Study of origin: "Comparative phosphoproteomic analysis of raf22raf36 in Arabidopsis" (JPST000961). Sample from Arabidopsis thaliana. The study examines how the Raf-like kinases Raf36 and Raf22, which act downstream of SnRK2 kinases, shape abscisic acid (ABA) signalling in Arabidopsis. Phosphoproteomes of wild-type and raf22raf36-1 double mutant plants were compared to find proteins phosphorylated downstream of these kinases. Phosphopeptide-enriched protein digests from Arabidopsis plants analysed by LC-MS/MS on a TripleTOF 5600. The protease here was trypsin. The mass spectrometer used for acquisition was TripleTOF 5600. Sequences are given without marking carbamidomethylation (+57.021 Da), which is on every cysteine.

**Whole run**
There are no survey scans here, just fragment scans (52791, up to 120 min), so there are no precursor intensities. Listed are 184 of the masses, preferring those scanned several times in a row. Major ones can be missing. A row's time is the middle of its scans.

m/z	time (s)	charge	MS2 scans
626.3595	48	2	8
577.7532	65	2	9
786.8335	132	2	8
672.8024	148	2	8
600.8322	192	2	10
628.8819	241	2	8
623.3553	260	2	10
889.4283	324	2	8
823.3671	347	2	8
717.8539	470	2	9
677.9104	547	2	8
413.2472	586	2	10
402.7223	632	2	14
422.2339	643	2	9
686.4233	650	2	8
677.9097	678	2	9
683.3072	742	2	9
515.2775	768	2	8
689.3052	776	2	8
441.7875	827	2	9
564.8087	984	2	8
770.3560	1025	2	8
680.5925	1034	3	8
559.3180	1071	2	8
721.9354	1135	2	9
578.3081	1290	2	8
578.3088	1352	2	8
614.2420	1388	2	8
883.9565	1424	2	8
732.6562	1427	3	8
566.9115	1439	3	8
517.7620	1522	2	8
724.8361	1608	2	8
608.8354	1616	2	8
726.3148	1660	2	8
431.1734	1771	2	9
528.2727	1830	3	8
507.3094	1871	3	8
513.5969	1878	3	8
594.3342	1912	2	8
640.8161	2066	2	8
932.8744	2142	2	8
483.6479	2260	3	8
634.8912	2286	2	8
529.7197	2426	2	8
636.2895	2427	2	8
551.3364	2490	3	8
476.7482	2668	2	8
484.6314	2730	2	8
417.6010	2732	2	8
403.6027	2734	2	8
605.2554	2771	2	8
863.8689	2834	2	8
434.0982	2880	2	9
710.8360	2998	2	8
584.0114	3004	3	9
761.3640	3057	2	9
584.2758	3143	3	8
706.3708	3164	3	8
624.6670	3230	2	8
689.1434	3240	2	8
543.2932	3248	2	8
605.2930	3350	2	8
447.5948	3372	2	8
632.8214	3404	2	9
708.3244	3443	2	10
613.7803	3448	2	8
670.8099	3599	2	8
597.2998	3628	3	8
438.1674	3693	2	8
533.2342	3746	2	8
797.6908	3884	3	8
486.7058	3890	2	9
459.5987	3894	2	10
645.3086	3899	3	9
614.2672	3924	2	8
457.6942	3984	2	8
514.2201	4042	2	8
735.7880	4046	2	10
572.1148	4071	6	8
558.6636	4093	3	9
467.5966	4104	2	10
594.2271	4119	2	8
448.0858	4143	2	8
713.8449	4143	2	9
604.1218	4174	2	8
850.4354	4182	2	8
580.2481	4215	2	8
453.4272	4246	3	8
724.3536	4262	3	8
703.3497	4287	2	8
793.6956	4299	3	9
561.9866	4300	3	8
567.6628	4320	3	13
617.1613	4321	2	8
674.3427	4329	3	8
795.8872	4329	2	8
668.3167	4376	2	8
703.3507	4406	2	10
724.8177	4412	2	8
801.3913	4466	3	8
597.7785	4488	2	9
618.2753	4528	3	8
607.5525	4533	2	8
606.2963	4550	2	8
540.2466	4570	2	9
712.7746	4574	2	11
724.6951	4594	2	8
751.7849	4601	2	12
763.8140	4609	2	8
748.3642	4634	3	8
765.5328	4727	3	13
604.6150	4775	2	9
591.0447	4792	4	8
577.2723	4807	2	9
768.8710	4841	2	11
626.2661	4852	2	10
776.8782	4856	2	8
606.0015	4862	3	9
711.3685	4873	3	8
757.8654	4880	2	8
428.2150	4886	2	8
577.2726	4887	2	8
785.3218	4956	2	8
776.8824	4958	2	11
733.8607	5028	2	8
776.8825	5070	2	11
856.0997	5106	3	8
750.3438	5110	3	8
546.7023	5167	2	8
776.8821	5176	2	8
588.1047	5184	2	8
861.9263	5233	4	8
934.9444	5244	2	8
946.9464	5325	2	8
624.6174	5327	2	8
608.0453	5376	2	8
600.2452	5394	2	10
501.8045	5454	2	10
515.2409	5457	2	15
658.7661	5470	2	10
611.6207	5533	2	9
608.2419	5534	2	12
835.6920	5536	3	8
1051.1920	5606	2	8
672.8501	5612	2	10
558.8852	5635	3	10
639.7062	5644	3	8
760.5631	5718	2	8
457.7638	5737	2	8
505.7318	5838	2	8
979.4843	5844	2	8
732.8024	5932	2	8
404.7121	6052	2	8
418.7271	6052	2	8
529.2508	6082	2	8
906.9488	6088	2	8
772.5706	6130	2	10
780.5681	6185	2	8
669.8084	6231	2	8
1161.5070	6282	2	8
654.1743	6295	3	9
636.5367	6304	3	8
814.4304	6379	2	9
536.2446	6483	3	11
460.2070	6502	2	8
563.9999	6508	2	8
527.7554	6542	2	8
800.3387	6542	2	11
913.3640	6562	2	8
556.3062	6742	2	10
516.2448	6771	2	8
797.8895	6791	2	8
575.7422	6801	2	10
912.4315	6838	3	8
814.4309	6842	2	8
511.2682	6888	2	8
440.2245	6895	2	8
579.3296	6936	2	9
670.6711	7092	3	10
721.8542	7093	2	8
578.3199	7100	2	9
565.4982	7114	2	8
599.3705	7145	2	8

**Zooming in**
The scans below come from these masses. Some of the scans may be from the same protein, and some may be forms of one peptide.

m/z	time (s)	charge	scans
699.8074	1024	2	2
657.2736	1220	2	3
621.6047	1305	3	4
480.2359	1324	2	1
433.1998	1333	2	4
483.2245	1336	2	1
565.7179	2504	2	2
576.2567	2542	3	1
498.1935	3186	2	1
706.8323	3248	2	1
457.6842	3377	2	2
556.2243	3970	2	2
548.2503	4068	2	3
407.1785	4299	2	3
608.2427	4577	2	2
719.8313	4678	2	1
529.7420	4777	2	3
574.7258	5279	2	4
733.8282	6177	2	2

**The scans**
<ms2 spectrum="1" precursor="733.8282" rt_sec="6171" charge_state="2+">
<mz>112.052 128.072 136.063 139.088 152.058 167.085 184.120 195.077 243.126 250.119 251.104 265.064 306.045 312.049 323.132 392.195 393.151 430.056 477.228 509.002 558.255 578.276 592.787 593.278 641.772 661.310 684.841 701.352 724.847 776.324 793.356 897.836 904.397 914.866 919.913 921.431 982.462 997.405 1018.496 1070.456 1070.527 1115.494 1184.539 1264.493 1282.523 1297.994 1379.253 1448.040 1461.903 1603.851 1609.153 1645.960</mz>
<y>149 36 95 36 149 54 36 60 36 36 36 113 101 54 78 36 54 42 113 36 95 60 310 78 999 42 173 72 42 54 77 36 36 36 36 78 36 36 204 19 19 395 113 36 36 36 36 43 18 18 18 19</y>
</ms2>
Explained peaks: y5 477.228, y6 578.276, y12-98^2 592.787, y12^2 641.772, y7-18 661.310, prec-98^2 684.841, y8 793.356, y9-17 904.397, y9 921.431, y10 1018.496, y12-98 1184.539, y12 1282.523
Best match: ALPS[+79.9663]PQNTTSEGGK - probable

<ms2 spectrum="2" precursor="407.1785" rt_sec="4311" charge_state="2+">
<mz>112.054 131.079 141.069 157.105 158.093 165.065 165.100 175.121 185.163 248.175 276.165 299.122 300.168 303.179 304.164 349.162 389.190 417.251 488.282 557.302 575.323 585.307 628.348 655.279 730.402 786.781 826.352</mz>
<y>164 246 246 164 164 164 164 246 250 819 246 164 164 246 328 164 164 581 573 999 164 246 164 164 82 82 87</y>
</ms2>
Explained peaks: b2-98 141.069, y1-17 158.093, y1 175.121, y2 304.164, y3 417.251, y4 488.282, y5-18 557.302, y5 575.323, y6-18 628.348
Best match: S[+79.9663]ASALER - uncertain; or SAS[+79.9663]ALER - uncertain
The doubt is over which residue is modified.

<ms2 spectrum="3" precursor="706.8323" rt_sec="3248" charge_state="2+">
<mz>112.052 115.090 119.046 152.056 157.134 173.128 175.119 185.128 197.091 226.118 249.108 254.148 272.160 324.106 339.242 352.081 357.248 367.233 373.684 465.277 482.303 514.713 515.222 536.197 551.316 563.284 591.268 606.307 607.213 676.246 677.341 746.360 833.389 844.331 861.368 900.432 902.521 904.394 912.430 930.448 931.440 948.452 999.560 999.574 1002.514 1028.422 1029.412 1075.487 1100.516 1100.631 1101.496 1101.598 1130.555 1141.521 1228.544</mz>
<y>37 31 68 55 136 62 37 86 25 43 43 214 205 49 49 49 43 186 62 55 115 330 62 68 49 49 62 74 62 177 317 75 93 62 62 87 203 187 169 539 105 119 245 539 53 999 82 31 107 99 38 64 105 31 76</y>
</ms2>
Explained peaks: a2 157.134, y1 175.119, b2 185.128, internal-PQ 226.118, b3-18 254.148, b3 272.160, b4-18 367.233, y6-98^2 373.684, b5 482.303, y8^2 514.713, b6-18 551.316, y5 677.341, y6-98 746.360, b8 833.389, y6 844.331, y8-98 930.448, y8 1028.422, b10 1075.487, y10-98 1130.555, y9 1141.521, y10 1228.544
Best match: AISLPSS[+79.9663]PQNYR - secure

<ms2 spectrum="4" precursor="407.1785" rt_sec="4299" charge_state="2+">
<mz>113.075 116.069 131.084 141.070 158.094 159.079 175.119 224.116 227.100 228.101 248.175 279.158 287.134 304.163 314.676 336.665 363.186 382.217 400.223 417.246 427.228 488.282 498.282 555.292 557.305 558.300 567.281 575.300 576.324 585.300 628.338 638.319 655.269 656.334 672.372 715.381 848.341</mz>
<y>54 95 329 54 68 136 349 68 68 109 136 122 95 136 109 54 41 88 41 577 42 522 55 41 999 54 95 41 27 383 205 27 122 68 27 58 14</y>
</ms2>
Explained peaks: a2 131.084, y1-17 158.094, b2 159.079, y1 175.119, b3-98 228.101, y5-98^2 279.158, y2-17 287.134, y2 304.163, y6-98^2 314.676, y3-17 400.223, y3 417.246, y4 488.282, y5-98 557.305, y6-98 628.338
Best match: SAS[+79.9663]ALER - secure

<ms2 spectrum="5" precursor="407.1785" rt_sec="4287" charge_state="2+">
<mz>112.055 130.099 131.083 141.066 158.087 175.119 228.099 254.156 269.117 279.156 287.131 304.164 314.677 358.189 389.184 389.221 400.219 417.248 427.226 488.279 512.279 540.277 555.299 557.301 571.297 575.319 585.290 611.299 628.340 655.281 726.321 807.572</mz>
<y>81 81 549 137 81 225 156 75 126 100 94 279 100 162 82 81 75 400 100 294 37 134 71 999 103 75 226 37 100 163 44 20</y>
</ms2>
The same precursor as scan 4 and at about the same time. Recurring here: that scan's y1, y2, y3 and y4.
Explained peaks: a2 131.083, b2-18 141.066, y1 175.119, b3-98 228.099, y5-98^2 279.156, y2-17 287.131, y2 304.164, y6-98^2 314.677, prec-98^2 358.189, y3-17 400.219, y3 417.248, y4 488.279, y5-98 557.301, y6-98 628.340, y5 655.281, y6 726.321
Best match: SAS[+79.9663]ALER - secure

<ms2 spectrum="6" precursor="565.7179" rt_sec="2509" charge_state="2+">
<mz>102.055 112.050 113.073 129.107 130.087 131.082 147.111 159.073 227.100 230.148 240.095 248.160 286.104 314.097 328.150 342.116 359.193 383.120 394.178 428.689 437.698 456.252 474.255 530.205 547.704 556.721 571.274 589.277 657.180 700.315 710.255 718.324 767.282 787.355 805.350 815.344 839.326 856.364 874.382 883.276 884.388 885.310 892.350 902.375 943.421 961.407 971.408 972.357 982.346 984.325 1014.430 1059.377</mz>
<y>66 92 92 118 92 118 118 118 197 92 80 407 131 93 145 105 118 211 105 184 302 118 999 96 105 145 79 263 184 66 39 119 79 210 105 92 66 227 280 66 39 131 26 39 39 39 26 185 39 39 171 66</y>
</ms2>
Explained peaks: Imm-E 102.055, y1-17 130.087, a2 131.082, y1 147.111, y2-18 230.148, y2 248.160, internal-PET 328.150, y3-18 359.193, y7-98^2 394.178, y8-98^2 437.698, y4-18 456.252, y4 474.255, y9^2 530.205, prec-18^2 556.721, y5-18 571.274, y5 589.277, b6 657.180, y6-18 700.315, y6 718.324, y7-98 787.355, y8-98 874.382, b8 883.276, y7 885.310, y9-98 961.407, y8 972.357, b9 984.325, y9 1059.377
Best match: ASSS[+79.9663]EDPETK - probable; or ASS[+79.9663]SEDPETK - outside chance
The doubt is over which residue is modified.

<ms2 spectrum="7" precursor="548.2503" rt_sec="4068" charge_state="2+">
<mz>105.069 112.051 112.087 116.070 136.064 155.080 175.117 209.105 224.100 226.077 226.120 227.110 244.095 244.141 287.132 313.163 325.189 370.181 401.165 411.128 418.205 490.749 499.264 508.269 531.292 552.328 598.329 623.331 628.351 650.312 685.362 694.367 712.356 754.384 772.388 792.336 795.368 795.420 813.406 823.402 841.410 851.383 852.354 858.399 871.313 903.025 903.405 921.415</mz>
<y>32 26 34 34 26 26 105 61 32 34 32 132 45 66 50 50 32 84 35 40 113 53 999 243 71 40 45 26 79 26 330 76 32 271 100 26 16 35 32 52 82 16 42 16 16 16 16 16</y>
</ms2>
Explained peaks: Imm-R-17 112.087, internal-GP 155.080, y1 175.117, b2-17 227.110, b2 244.141, y2-17 287.132, b3-98 313.163, internal-PLN 325.189, b4-98 370.181, y3 418.205, prec-98^2 499.264, y4 531.292, y5 628.351, y6 685.362, b7-98 694.367, y7-98 754.384, b7 792.336, b8-98 823.402, y7 852.354
Best match: SRS[+79.9663]GPLNER - secure

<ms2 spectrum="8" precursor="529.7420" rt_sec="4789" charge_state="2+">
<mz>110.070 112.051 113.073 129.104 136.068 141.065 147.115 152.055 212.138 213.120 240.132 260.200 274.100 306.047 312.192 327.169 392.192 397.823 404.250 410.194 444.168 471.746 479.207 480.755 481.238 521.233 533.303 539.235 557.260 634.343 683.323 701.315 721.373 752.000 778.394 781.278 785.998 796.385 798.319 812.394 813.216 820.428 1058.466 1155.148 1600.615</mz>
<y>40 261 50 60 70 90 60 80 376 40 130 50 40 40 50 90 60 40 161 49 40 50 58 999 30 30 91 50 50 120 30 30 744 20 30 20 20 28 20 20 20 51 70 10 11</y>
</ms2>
Explained peaks: y1-18 129.104, b2-98 141.065, y1 147.115, b3-98 240.132, y2 260.200, b4-98 327.169, y4 404.250, prec-98^2 480.755, prec-17^2 521.233, y5 533.303, b6-98 557.260, y6 634.343, b8-98 701.315, y7 721.373, b8-18 781.278, y8 820.428
Best match: GT[+79.9663]VSTEGSIK - secure

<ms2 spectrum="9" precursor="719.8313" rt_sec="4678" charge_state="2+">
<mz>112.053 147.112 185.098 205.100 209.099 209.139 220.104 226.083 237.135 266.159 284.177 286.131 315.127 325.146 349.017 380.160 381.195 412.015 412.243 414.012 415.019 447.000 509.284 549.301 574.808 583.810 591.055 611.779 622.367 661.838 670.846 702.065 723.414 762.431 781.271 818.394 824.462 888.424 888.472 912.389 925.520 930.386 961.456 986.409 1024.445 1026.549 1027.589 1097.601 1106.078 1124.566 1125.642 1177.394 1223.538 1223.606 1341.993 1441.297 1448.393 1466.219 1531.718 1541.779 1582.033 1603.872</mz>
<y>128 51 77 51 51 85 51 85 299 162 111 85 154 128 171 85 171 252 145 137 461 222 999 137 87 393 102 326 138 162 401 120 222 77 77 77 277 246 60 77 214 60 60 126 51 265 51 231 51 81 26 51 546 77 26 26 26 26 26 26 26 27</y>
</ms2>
Explained peaks: y1 147.112, y2-18 266.159, y2 284.177, b4-98 315.127, y4 509.284, y10^2 549.301, y11-98^2 583.810, y5 622.367, prec-98^2 670.846, y6 723.414, y7 824.462, b9-18 912.389, y8 925.520, b9 930.386, y9 1026.549, y10 1097.601
Best match: SSS[+79.9663]ATTTTLPQHK - favoured; or S[+79.9663]SSATTTTLPQHK - outside chance
The doubt is over which residue is modified.

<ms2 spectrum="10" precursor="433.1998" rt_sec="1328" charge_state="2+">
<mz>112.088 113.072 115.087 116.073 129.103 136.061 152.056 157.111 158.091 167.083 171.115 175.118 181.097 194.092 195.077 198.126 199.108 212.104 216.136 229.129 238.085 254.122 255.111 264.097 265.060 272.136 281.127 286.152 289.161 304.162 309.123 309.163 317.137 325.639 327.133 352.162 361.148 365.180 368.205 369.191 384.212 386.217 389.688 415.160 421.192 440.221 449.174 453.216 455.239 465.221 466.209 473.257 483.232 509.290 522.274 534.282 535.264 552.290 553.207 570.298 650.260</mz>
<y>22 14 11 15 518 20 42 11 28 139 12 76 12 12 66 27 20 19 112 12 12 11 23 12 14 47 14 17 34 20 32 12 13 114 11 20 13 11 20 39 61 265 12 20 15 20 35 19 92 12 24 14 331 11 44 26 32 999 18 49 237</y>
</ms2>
Explained peaks: Imm-R-17 112.088, y1-18 157.111, y1-17 158.091, y1 175.118, b2-18 198.126, b2-17 199.108, internal-PN 212.104, b2 216.136, internal-PS[+79.9663] 265.060, y2-17 272.136, y2 289.161, y5^2 325.639, y3-18 368.205, y3-17 369.191, prec-98^2 384.212, y3 386.217, y6^2 389.688, y4-98 455.239, y5-98 552.290, y4 553.207, y5 650.260
Best match: SKPS[+79.9663]PNR - secure

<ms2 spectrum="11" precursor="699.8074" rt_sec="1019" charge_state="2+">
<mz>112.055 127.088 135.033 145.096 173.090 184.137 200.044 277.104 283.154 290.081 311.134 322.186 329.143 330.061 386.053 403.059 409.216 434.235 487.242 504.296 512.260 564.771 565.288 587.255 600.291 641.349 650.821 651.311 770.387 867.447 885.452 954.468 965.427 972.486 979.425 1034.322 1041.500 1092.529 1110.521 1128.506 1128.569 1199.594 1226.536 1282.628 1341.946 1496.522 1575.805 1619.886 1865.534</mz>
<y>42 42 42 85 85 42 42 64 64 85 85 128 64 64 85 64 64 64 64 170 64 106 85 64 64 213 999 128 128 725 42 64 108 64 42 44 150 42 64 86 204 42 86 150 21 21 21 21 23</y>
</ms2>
Explained peaks: a2 145.096, b2 173.090, y2 322.186, b4-18 329.143, y7-98^2 434.235, y4-98 504.296, y10-98^2 564.771, y11-98^2 600.291, y5-98 641.349, prec-98^2 650.821, y6-98 770.387, y7-98 867.447, y8-98 954.468, y7 965.427, y9-98 1041.500, y11-98 1199.594, y10 1226.536
Best match: TASSSPEHLS[+79.9663]FR - secure

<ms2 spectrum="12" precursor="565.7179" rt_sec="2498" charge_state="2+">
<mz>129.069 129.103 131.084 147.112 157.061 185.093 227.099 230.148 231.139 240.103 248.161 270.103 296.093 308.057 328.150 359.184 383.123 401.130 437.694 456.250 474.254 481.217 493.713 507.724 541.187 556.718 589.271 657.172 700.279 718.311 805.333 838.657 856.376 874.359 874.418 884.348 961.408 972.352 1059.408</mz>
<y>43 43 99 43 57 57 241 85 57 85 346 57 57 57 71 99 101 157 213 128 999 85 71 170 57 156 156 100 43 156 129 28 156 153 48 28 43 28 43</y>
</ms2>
Explained peaks: y1-18 129.103, a2 131.084, y1 147.112, y2-18 230.148, y2 248.161, internal-PET 328.150, y8-98^2 437.694, y4-18 456.250, y4 474.254, y9-98^2 481.217, prec-18^2 556.718, y5 589.271, b6 657.172, y9-98 961.408, y8 972.352
Best match: ASS[+79.9663]SEDPETK - uncertain; or ASSS[+79.9663]EDPETK - uncertain; or AS[+79.9663]SSEDPETK - outside chance
The doubt is over which residue is modified.

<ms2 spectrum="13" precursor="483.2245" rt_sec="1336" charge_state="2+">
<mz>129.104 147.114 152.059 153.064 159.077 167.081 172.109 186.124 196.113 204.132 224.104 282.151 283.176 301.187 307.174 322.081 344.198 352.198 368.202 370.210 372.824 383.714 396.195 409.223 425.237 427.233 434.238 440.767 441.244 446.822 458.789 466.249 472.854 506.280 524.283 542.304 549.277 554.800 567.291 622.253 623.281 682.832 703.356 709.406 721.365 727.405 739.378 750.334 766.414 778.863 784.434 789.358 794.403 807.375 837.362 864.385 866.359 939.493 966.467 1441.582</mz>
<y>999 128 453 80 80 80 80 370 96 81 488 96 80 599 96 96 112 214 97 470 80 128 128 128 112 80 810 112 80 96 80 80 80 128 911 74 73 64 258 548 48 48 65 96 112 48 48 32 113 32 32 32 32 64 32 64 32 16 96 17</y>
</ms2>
Explained peaks: y1 147.114, b2 159.077, y2-18 186.124, y2 204.132, y3-18 283.176, y3 301.187, internal-PGS[+79.9663] 322.081, b4 344.198, y4-98 370.210, y9-98^2 383.714, y5-98 427.233, prec-98^2 434.238, b5 441.244, y6-98 524.283, b7-98 567.291, y6 622.253, y8-98 709.406, b9-98 721.365, y9-98 766.414, y8-18 789.358, y8 807.375, y9 864.385
Best match: TGGKPGS[+79.9663]PGK - secure

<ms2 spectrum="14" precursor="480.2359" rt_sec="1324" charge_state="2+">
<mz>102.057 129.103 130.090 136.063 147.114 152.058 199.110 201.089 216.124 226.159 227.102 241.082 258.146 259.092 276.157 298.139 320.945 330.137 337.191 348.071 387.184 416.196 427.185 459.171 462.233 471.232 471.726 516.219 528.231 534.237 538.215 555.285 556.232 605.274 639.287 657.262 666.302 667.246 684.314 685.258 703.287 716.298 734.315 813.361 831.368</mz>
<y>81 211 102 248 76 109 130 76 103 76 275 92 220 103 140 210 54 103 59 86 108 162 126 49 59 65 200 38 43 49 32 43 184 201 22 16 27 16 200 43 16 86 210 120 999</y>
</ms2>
Explained peaks: y1-18 129.103, y1 147.114, b2 226.159, internal-PE 227.102, internal-EE-18 241.082, y2-18 258.146, internal-EE 259.092, y2 276.157, internal-PEA 298.139, b3-18 337.191, y3-18 387.184, y7^2 416.196, internal-EAEE 459.171, prec-18^2 471.232, prec-17^2 471.726, y4 534.237, b5 555.285, y5 605.274, b6-18 666.302, b6 684.314, y6-18 716.298, y6 734.315, b7 813.361, y7 831.368
Best match: KPEAEEEK - secure

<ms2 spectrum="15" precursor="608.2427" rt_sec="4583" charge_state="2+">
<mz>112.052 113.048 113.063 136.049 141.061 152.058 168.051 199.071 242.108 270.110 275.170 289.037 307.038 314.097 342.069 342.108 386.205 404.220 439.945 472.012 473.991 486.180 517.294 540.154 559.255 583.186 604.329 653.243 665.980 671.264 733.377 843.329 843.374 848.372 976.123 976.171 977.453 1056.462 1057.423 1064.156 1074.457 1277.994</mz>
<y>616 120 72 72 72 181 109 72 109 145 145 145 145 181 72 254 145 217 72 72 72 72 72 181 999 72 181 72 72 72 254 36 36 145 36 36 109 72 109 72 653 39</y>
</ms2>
Explained peaks: b3-98 270.110, y2 275.170, y3-18 386.205, y3 404.220, y4 517.294, prec-98^2 559.255, y5 604.329, y6 733.377, b8-98 843.329, y8 977.453
Best match: AS[+79.9663]EDESIEQK - secure

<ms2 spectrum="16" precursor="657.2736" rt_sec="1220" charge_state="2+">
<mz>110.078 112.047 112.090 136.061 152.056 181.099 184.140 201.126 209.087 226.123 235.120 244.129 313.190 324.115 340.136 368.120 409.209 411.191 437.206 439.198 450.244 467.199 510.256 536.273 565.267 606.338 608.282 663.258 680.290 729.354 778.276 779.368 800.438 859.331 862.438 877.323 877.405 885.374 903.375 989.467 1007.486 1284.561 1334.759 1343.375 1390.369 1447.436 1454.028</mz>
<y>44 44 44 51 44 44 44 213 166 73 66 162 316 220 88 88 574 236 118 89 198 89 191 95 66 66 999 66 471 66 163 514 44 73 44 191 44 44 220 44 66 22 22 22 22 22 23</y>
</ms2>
Explained peaks: a2 181.099, internal-HP 235.120, y3-98 313.190, b3 324.115, internal-DDH 368.120, a4 409.209, b4 437.206, y4-98 450.244, b5 536.273, y5-98 565.267, prec-98^2 608.282, y5 663.258, y6-98 680.290, y6 778.276, y7-98 779.368, y7-18 859.331, b8-18 885.374, b8 903.375, y9-98 1007.486
Best match: [-17.0265]-QPDIVDDHPS[+79.9663]K - secure

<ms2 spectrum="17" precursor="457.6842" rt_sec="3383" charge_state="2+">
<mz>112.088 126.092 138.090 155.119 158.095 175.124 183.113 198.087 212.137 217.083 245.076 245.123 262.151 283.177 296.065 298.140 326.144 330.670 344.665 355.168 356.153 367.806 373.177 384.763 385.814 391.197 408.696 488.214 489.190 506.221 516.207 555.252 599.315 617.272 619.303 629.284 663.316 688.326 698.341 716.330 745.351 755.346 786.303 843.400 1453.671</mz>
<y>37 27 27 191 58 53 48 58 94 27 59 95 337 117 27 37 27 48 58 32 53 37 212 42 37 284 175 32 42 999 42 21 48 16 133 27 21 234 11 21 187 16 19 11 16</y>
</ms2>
Explained peaks: Imm-R-17 112.088, b3-98 198.087, internal-ES 217.083, internal-DE 245.076, y2-17 245.123, y2 262.151, b3 296.065, y6-98^2 344.665, y3 391.197, prec-98^2 408.696, y4-18 488.214, y4-17 489.190, y4 506.221, y5 619.303, y6-98 688.326, y7-98 745.351, y6 786.303
Best match: AGS[+79.9663]IDESR - secure

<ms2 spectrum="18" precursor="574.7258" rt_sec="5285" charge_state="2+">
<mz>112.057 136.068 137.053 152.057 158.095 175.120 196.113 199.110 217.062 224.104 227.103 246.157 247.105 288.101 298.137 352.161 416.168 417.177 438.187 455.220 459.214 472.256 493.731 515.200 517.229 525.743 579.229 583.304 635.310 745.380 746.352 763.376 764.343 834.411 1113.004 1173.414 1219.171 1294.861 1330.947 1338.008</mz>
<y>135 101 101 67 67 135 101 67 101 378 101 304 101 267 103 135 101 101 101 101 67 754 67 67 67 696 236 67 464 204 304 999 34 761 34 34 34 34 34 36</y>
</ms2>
Explained peaks: y1-17 158.095, y1 175.120, internal-PE-28 199.110, b2-98 217.062, internal-PE 227.103, y2 246.157, b3-98 288.101, b4-98 416.168, y4-17 455.220, y4 472.256, prec-98^2 525.743, b5-98 579.229, y5 635.310, y6-17 746.352, y6 763.376, y7 834.411
Best match: S[+79.9663]M[+15.9949]AQYPEAR - secure

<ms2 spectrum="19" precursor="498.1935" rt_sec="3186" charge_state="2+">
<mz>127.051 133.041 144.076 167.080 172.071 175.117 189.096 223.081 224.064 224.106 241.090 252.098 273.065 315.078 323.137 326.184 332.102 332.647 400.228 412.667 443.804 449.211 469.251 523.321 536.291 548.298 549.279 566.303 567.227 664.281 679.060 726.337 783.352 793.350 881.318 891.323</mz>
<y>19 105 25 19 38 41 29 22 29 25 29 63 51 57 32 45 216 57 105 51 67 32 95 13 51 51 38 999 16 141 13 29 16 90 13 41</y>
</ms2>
Explained peaks: a2 144.076, b2 172.071, y1 175.117, b3-17 315.078, y3-17 326.184, b3 332.102, y6^2 332.647, y4 400.228, y7^2 412.667, prec-98^2 449.211, y5-98 469.251, y6-98 566.303, y5 567.227, y6 664.281, y7-98 726.337, y8-98 783.352, y8 881.318
Best match: NGCPS[+79.9663]GPAR - secure

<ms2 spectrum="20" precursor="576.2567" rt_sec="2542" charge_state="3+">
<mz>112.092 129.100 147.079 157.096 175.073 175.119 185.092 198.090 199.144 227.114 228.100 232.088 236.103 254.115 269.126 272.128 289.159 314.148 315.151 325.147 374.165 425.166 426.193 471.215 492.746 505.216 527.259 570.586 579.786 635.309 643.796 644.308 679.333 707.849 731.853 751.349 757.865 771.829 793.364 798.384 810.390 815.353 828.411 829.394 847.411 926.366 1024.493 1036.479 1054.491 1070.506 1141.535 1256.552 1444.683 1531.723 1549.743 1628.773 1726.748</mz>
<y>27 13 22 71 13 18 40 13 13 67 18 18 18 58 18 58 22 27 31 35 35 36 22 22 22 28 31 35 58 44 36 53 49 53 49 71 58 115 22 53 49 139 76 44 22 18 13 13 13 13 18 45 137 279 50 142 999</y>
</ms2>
Explained peaks: a2 157.096, y1 175.119, b2 185.092, b3-18 254.115, b3 272.128, y2 289.159, b4-18 325.147, internal-SSAQ 374.165, b5 471.215, y9-98^2 492.746, prec-17^3 570.586, y11-98^2 579.786, y6-98 644.308, y13-98^2 679.333, y14^2 771.829, y15^2 815.353, y8-98 828.411, y8 926.366, b11-18 1054.491, y11 1256.552, y14-98 1444.683, y15-98 1531.723, prec 1726.748
Best match: PSSAQSSRPSSAQS[+79.9663]NR - uncertain; or PSSAQSSRPSS[+79.9663]AQSNR - uncertain
The doubt is over which residue is modified.

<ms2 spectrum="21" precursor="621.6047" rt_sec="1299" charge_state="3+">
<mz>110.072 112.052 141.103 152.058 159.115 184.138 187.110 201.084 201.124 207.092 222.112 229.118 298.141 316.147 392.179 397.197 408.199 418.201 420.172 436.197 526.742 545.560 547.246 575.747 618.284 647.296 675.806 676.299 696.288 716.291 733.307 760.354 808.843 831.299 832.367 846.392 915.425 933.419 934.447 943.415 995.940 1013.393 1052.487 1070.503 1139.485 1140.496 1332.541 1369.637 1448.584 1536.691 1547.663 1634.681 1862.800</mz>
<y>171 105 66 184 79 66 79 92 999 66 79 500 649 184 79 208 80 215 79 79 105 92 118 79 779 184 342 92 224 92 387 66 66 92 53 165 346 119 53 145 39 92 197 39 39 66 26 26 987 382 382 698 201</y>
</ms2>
Explained peaks: Imm-H 110.072, a2 201.124, b2 229.118, b3-18 298.141, b3 316.147, y3 418.201, y9-98^2 526.742, y4 547.246, y5 618.284, y12-98^2 647.296, y13-98^2 675.806, y12^2 696.288, y6-17 716.291, y6 733.307, y15-18^2 808.843, y7 846.392, y8-98 915.425, y8 1013.393, y9-98 1052.487, y10-98 1139.485, y13 1448.584, y15-98 1536.691, y14 1547.663, y15 1634.681, prec 1862.800
Best match: DLSVGGPSHS[+79.9663]LDAENER - secure

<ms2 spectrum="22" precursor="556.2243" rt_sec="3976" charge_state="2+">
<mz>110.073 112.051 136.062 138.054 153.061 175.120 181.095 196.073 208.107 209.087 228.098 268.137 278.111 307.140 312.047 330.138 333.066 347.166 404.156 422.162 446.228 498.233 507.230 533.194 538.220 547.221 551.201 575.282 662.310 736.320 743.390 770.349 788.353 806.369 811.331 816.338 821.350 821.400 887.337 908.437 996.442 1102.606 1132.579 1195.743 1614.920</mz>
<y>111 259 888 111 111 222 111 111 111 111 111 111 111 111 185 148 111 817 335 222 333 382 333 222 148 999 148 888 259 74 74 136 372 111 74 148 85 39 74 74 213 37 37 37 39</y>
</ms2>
Explained peaks: y1 175.120, b2-18 208.107, y3-17 330.138, y3 347.166, y4 446.228, prec-98^2 507.230, prec-18^2 547.221, y5 575.282, y6 662.310, y8-98 788.353
Best match: QPS[+79.9663]GSEVGDR - secure

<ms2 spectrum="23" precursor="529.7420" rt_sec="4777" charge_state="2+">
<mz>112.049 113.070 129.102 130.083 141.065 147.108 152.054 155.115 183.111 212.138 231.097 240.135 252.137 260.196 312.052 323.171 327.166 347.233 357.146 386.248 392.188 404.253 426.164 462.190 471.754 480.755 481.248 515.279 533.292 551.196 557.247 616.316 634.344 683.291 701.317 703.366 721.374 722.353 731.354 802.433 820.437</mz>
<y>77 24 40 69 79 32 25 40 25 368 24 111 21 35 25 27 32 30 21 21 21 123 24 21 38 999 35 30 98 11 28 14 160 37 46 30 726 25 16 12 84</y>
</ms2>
Same precursor as scan 8 and at about the same time. Shared peaks include that scan's y2, y4, y5, y6, y7 and y8.
Explained peaks: y1-18 129.102, b2-98 141.065, internal-TE 231.097, b3-98 240.135, y2 260.196, b4-98 327.166, y3 347.233, y4 404.253, prec-98^2 480.755, y5-18 515.279, y5 533.292, b6-98 557.247, y6 634.344, b8-98 701.317, y7-18 703.366, y7 721.374, y8-18 802.433, y8 820.437
Best match: GT[+79.9663]VSTEGSIK - secure

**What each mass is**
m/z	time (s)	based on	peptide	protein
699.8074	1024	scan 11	TASSSPEHLS[+79.9663]FR	F14P22.230
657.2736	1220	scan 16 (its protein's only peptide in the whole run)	[-17.0265]-QPDIVDDHPS[+79.9663]K	CYP95 (rests on one peptide)
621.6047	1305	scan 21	DLSVGGPSHS[+79.9663]LDAENER	Uncharacterized protein (A0A654EBN1)
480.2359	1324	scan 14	KPEAEEEK	CCaP1
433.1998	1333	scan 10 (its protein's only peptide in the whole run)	SKPS[+79.9663]PNR	KLCR1 (rests on one peptide)
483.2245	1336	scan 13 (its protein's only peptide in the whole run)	TGGKPGS[+79.9663]PGK	NOI4 (rests on one peptide)
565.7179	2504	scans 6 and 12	ASSS[+79.9663]EDPETK (site uncertain)	CLMP1
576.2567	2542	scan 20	PSSAQSSRPSSAQS[+79.9663]NR (site uncertain)	EIF4B2
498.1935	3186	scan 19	NGCPS[+79.9663]GPAR	Uncharacterized protein (A0A654EBN1)
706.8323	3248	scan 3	AISLPSS[+79.9663]PQNYR	F14P22.230
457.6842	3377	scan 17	AGS[+79.9663]IDESR	EIF4B2
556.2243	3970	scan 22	QPS[+79.9663]GSEVGDR	Uncharacterized protein (A0A654EBN1)
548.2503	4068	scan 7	SRS[+79.9663]GPLNER	PCO4
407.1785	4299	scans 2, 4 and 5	SAS[+79.9663]ALER	F14P22.230
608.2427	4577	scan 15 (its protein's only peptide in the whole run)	AS[+79.9663]EDESIEQK	Coiled-coil domain-containing protein 12 (A0A384KZN9) (rests on one peptide)
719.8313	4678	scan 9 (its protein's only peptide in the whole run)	SSS[+79.9663]ATTTTLPQHK (site uncertain)	PUB41 (rests on one peptide)
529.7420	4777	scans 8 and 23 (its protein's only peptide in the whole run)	GT[+79.9663]VSTEGSIK	ACR12 (rests on one peptide)
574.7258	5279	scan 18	S[+79.9663]M[+15.9949]AQYPEAR	CAMTA2
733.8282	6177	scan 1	ALPS[+79.9663]PQNTTSEGGK	HAT

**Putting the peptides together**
- Scans 2, 3, 4, 5 and 11: 3 peptides of Uncharacterized protein F14P22.230 (F14P22.230, Q9M2F3). These scans cover residues 327-333, 362-373 and 498-509 of its 816 residues.
- Scans 17 and 20: 2 peptides of Eukaryotic translation initiation factor 4B2 (EIF4B2, Q9SAD7). These scans cover residues 329-344 and 491-498 of its 549 residues.
- Scans 19, 21 and 22: 3 peptides of Uncharacterized protein (AN1_LOCUS1855, A0A654EBN1). These scans cover residues 291-299, 461-470 and 545-561 of its 958 residues.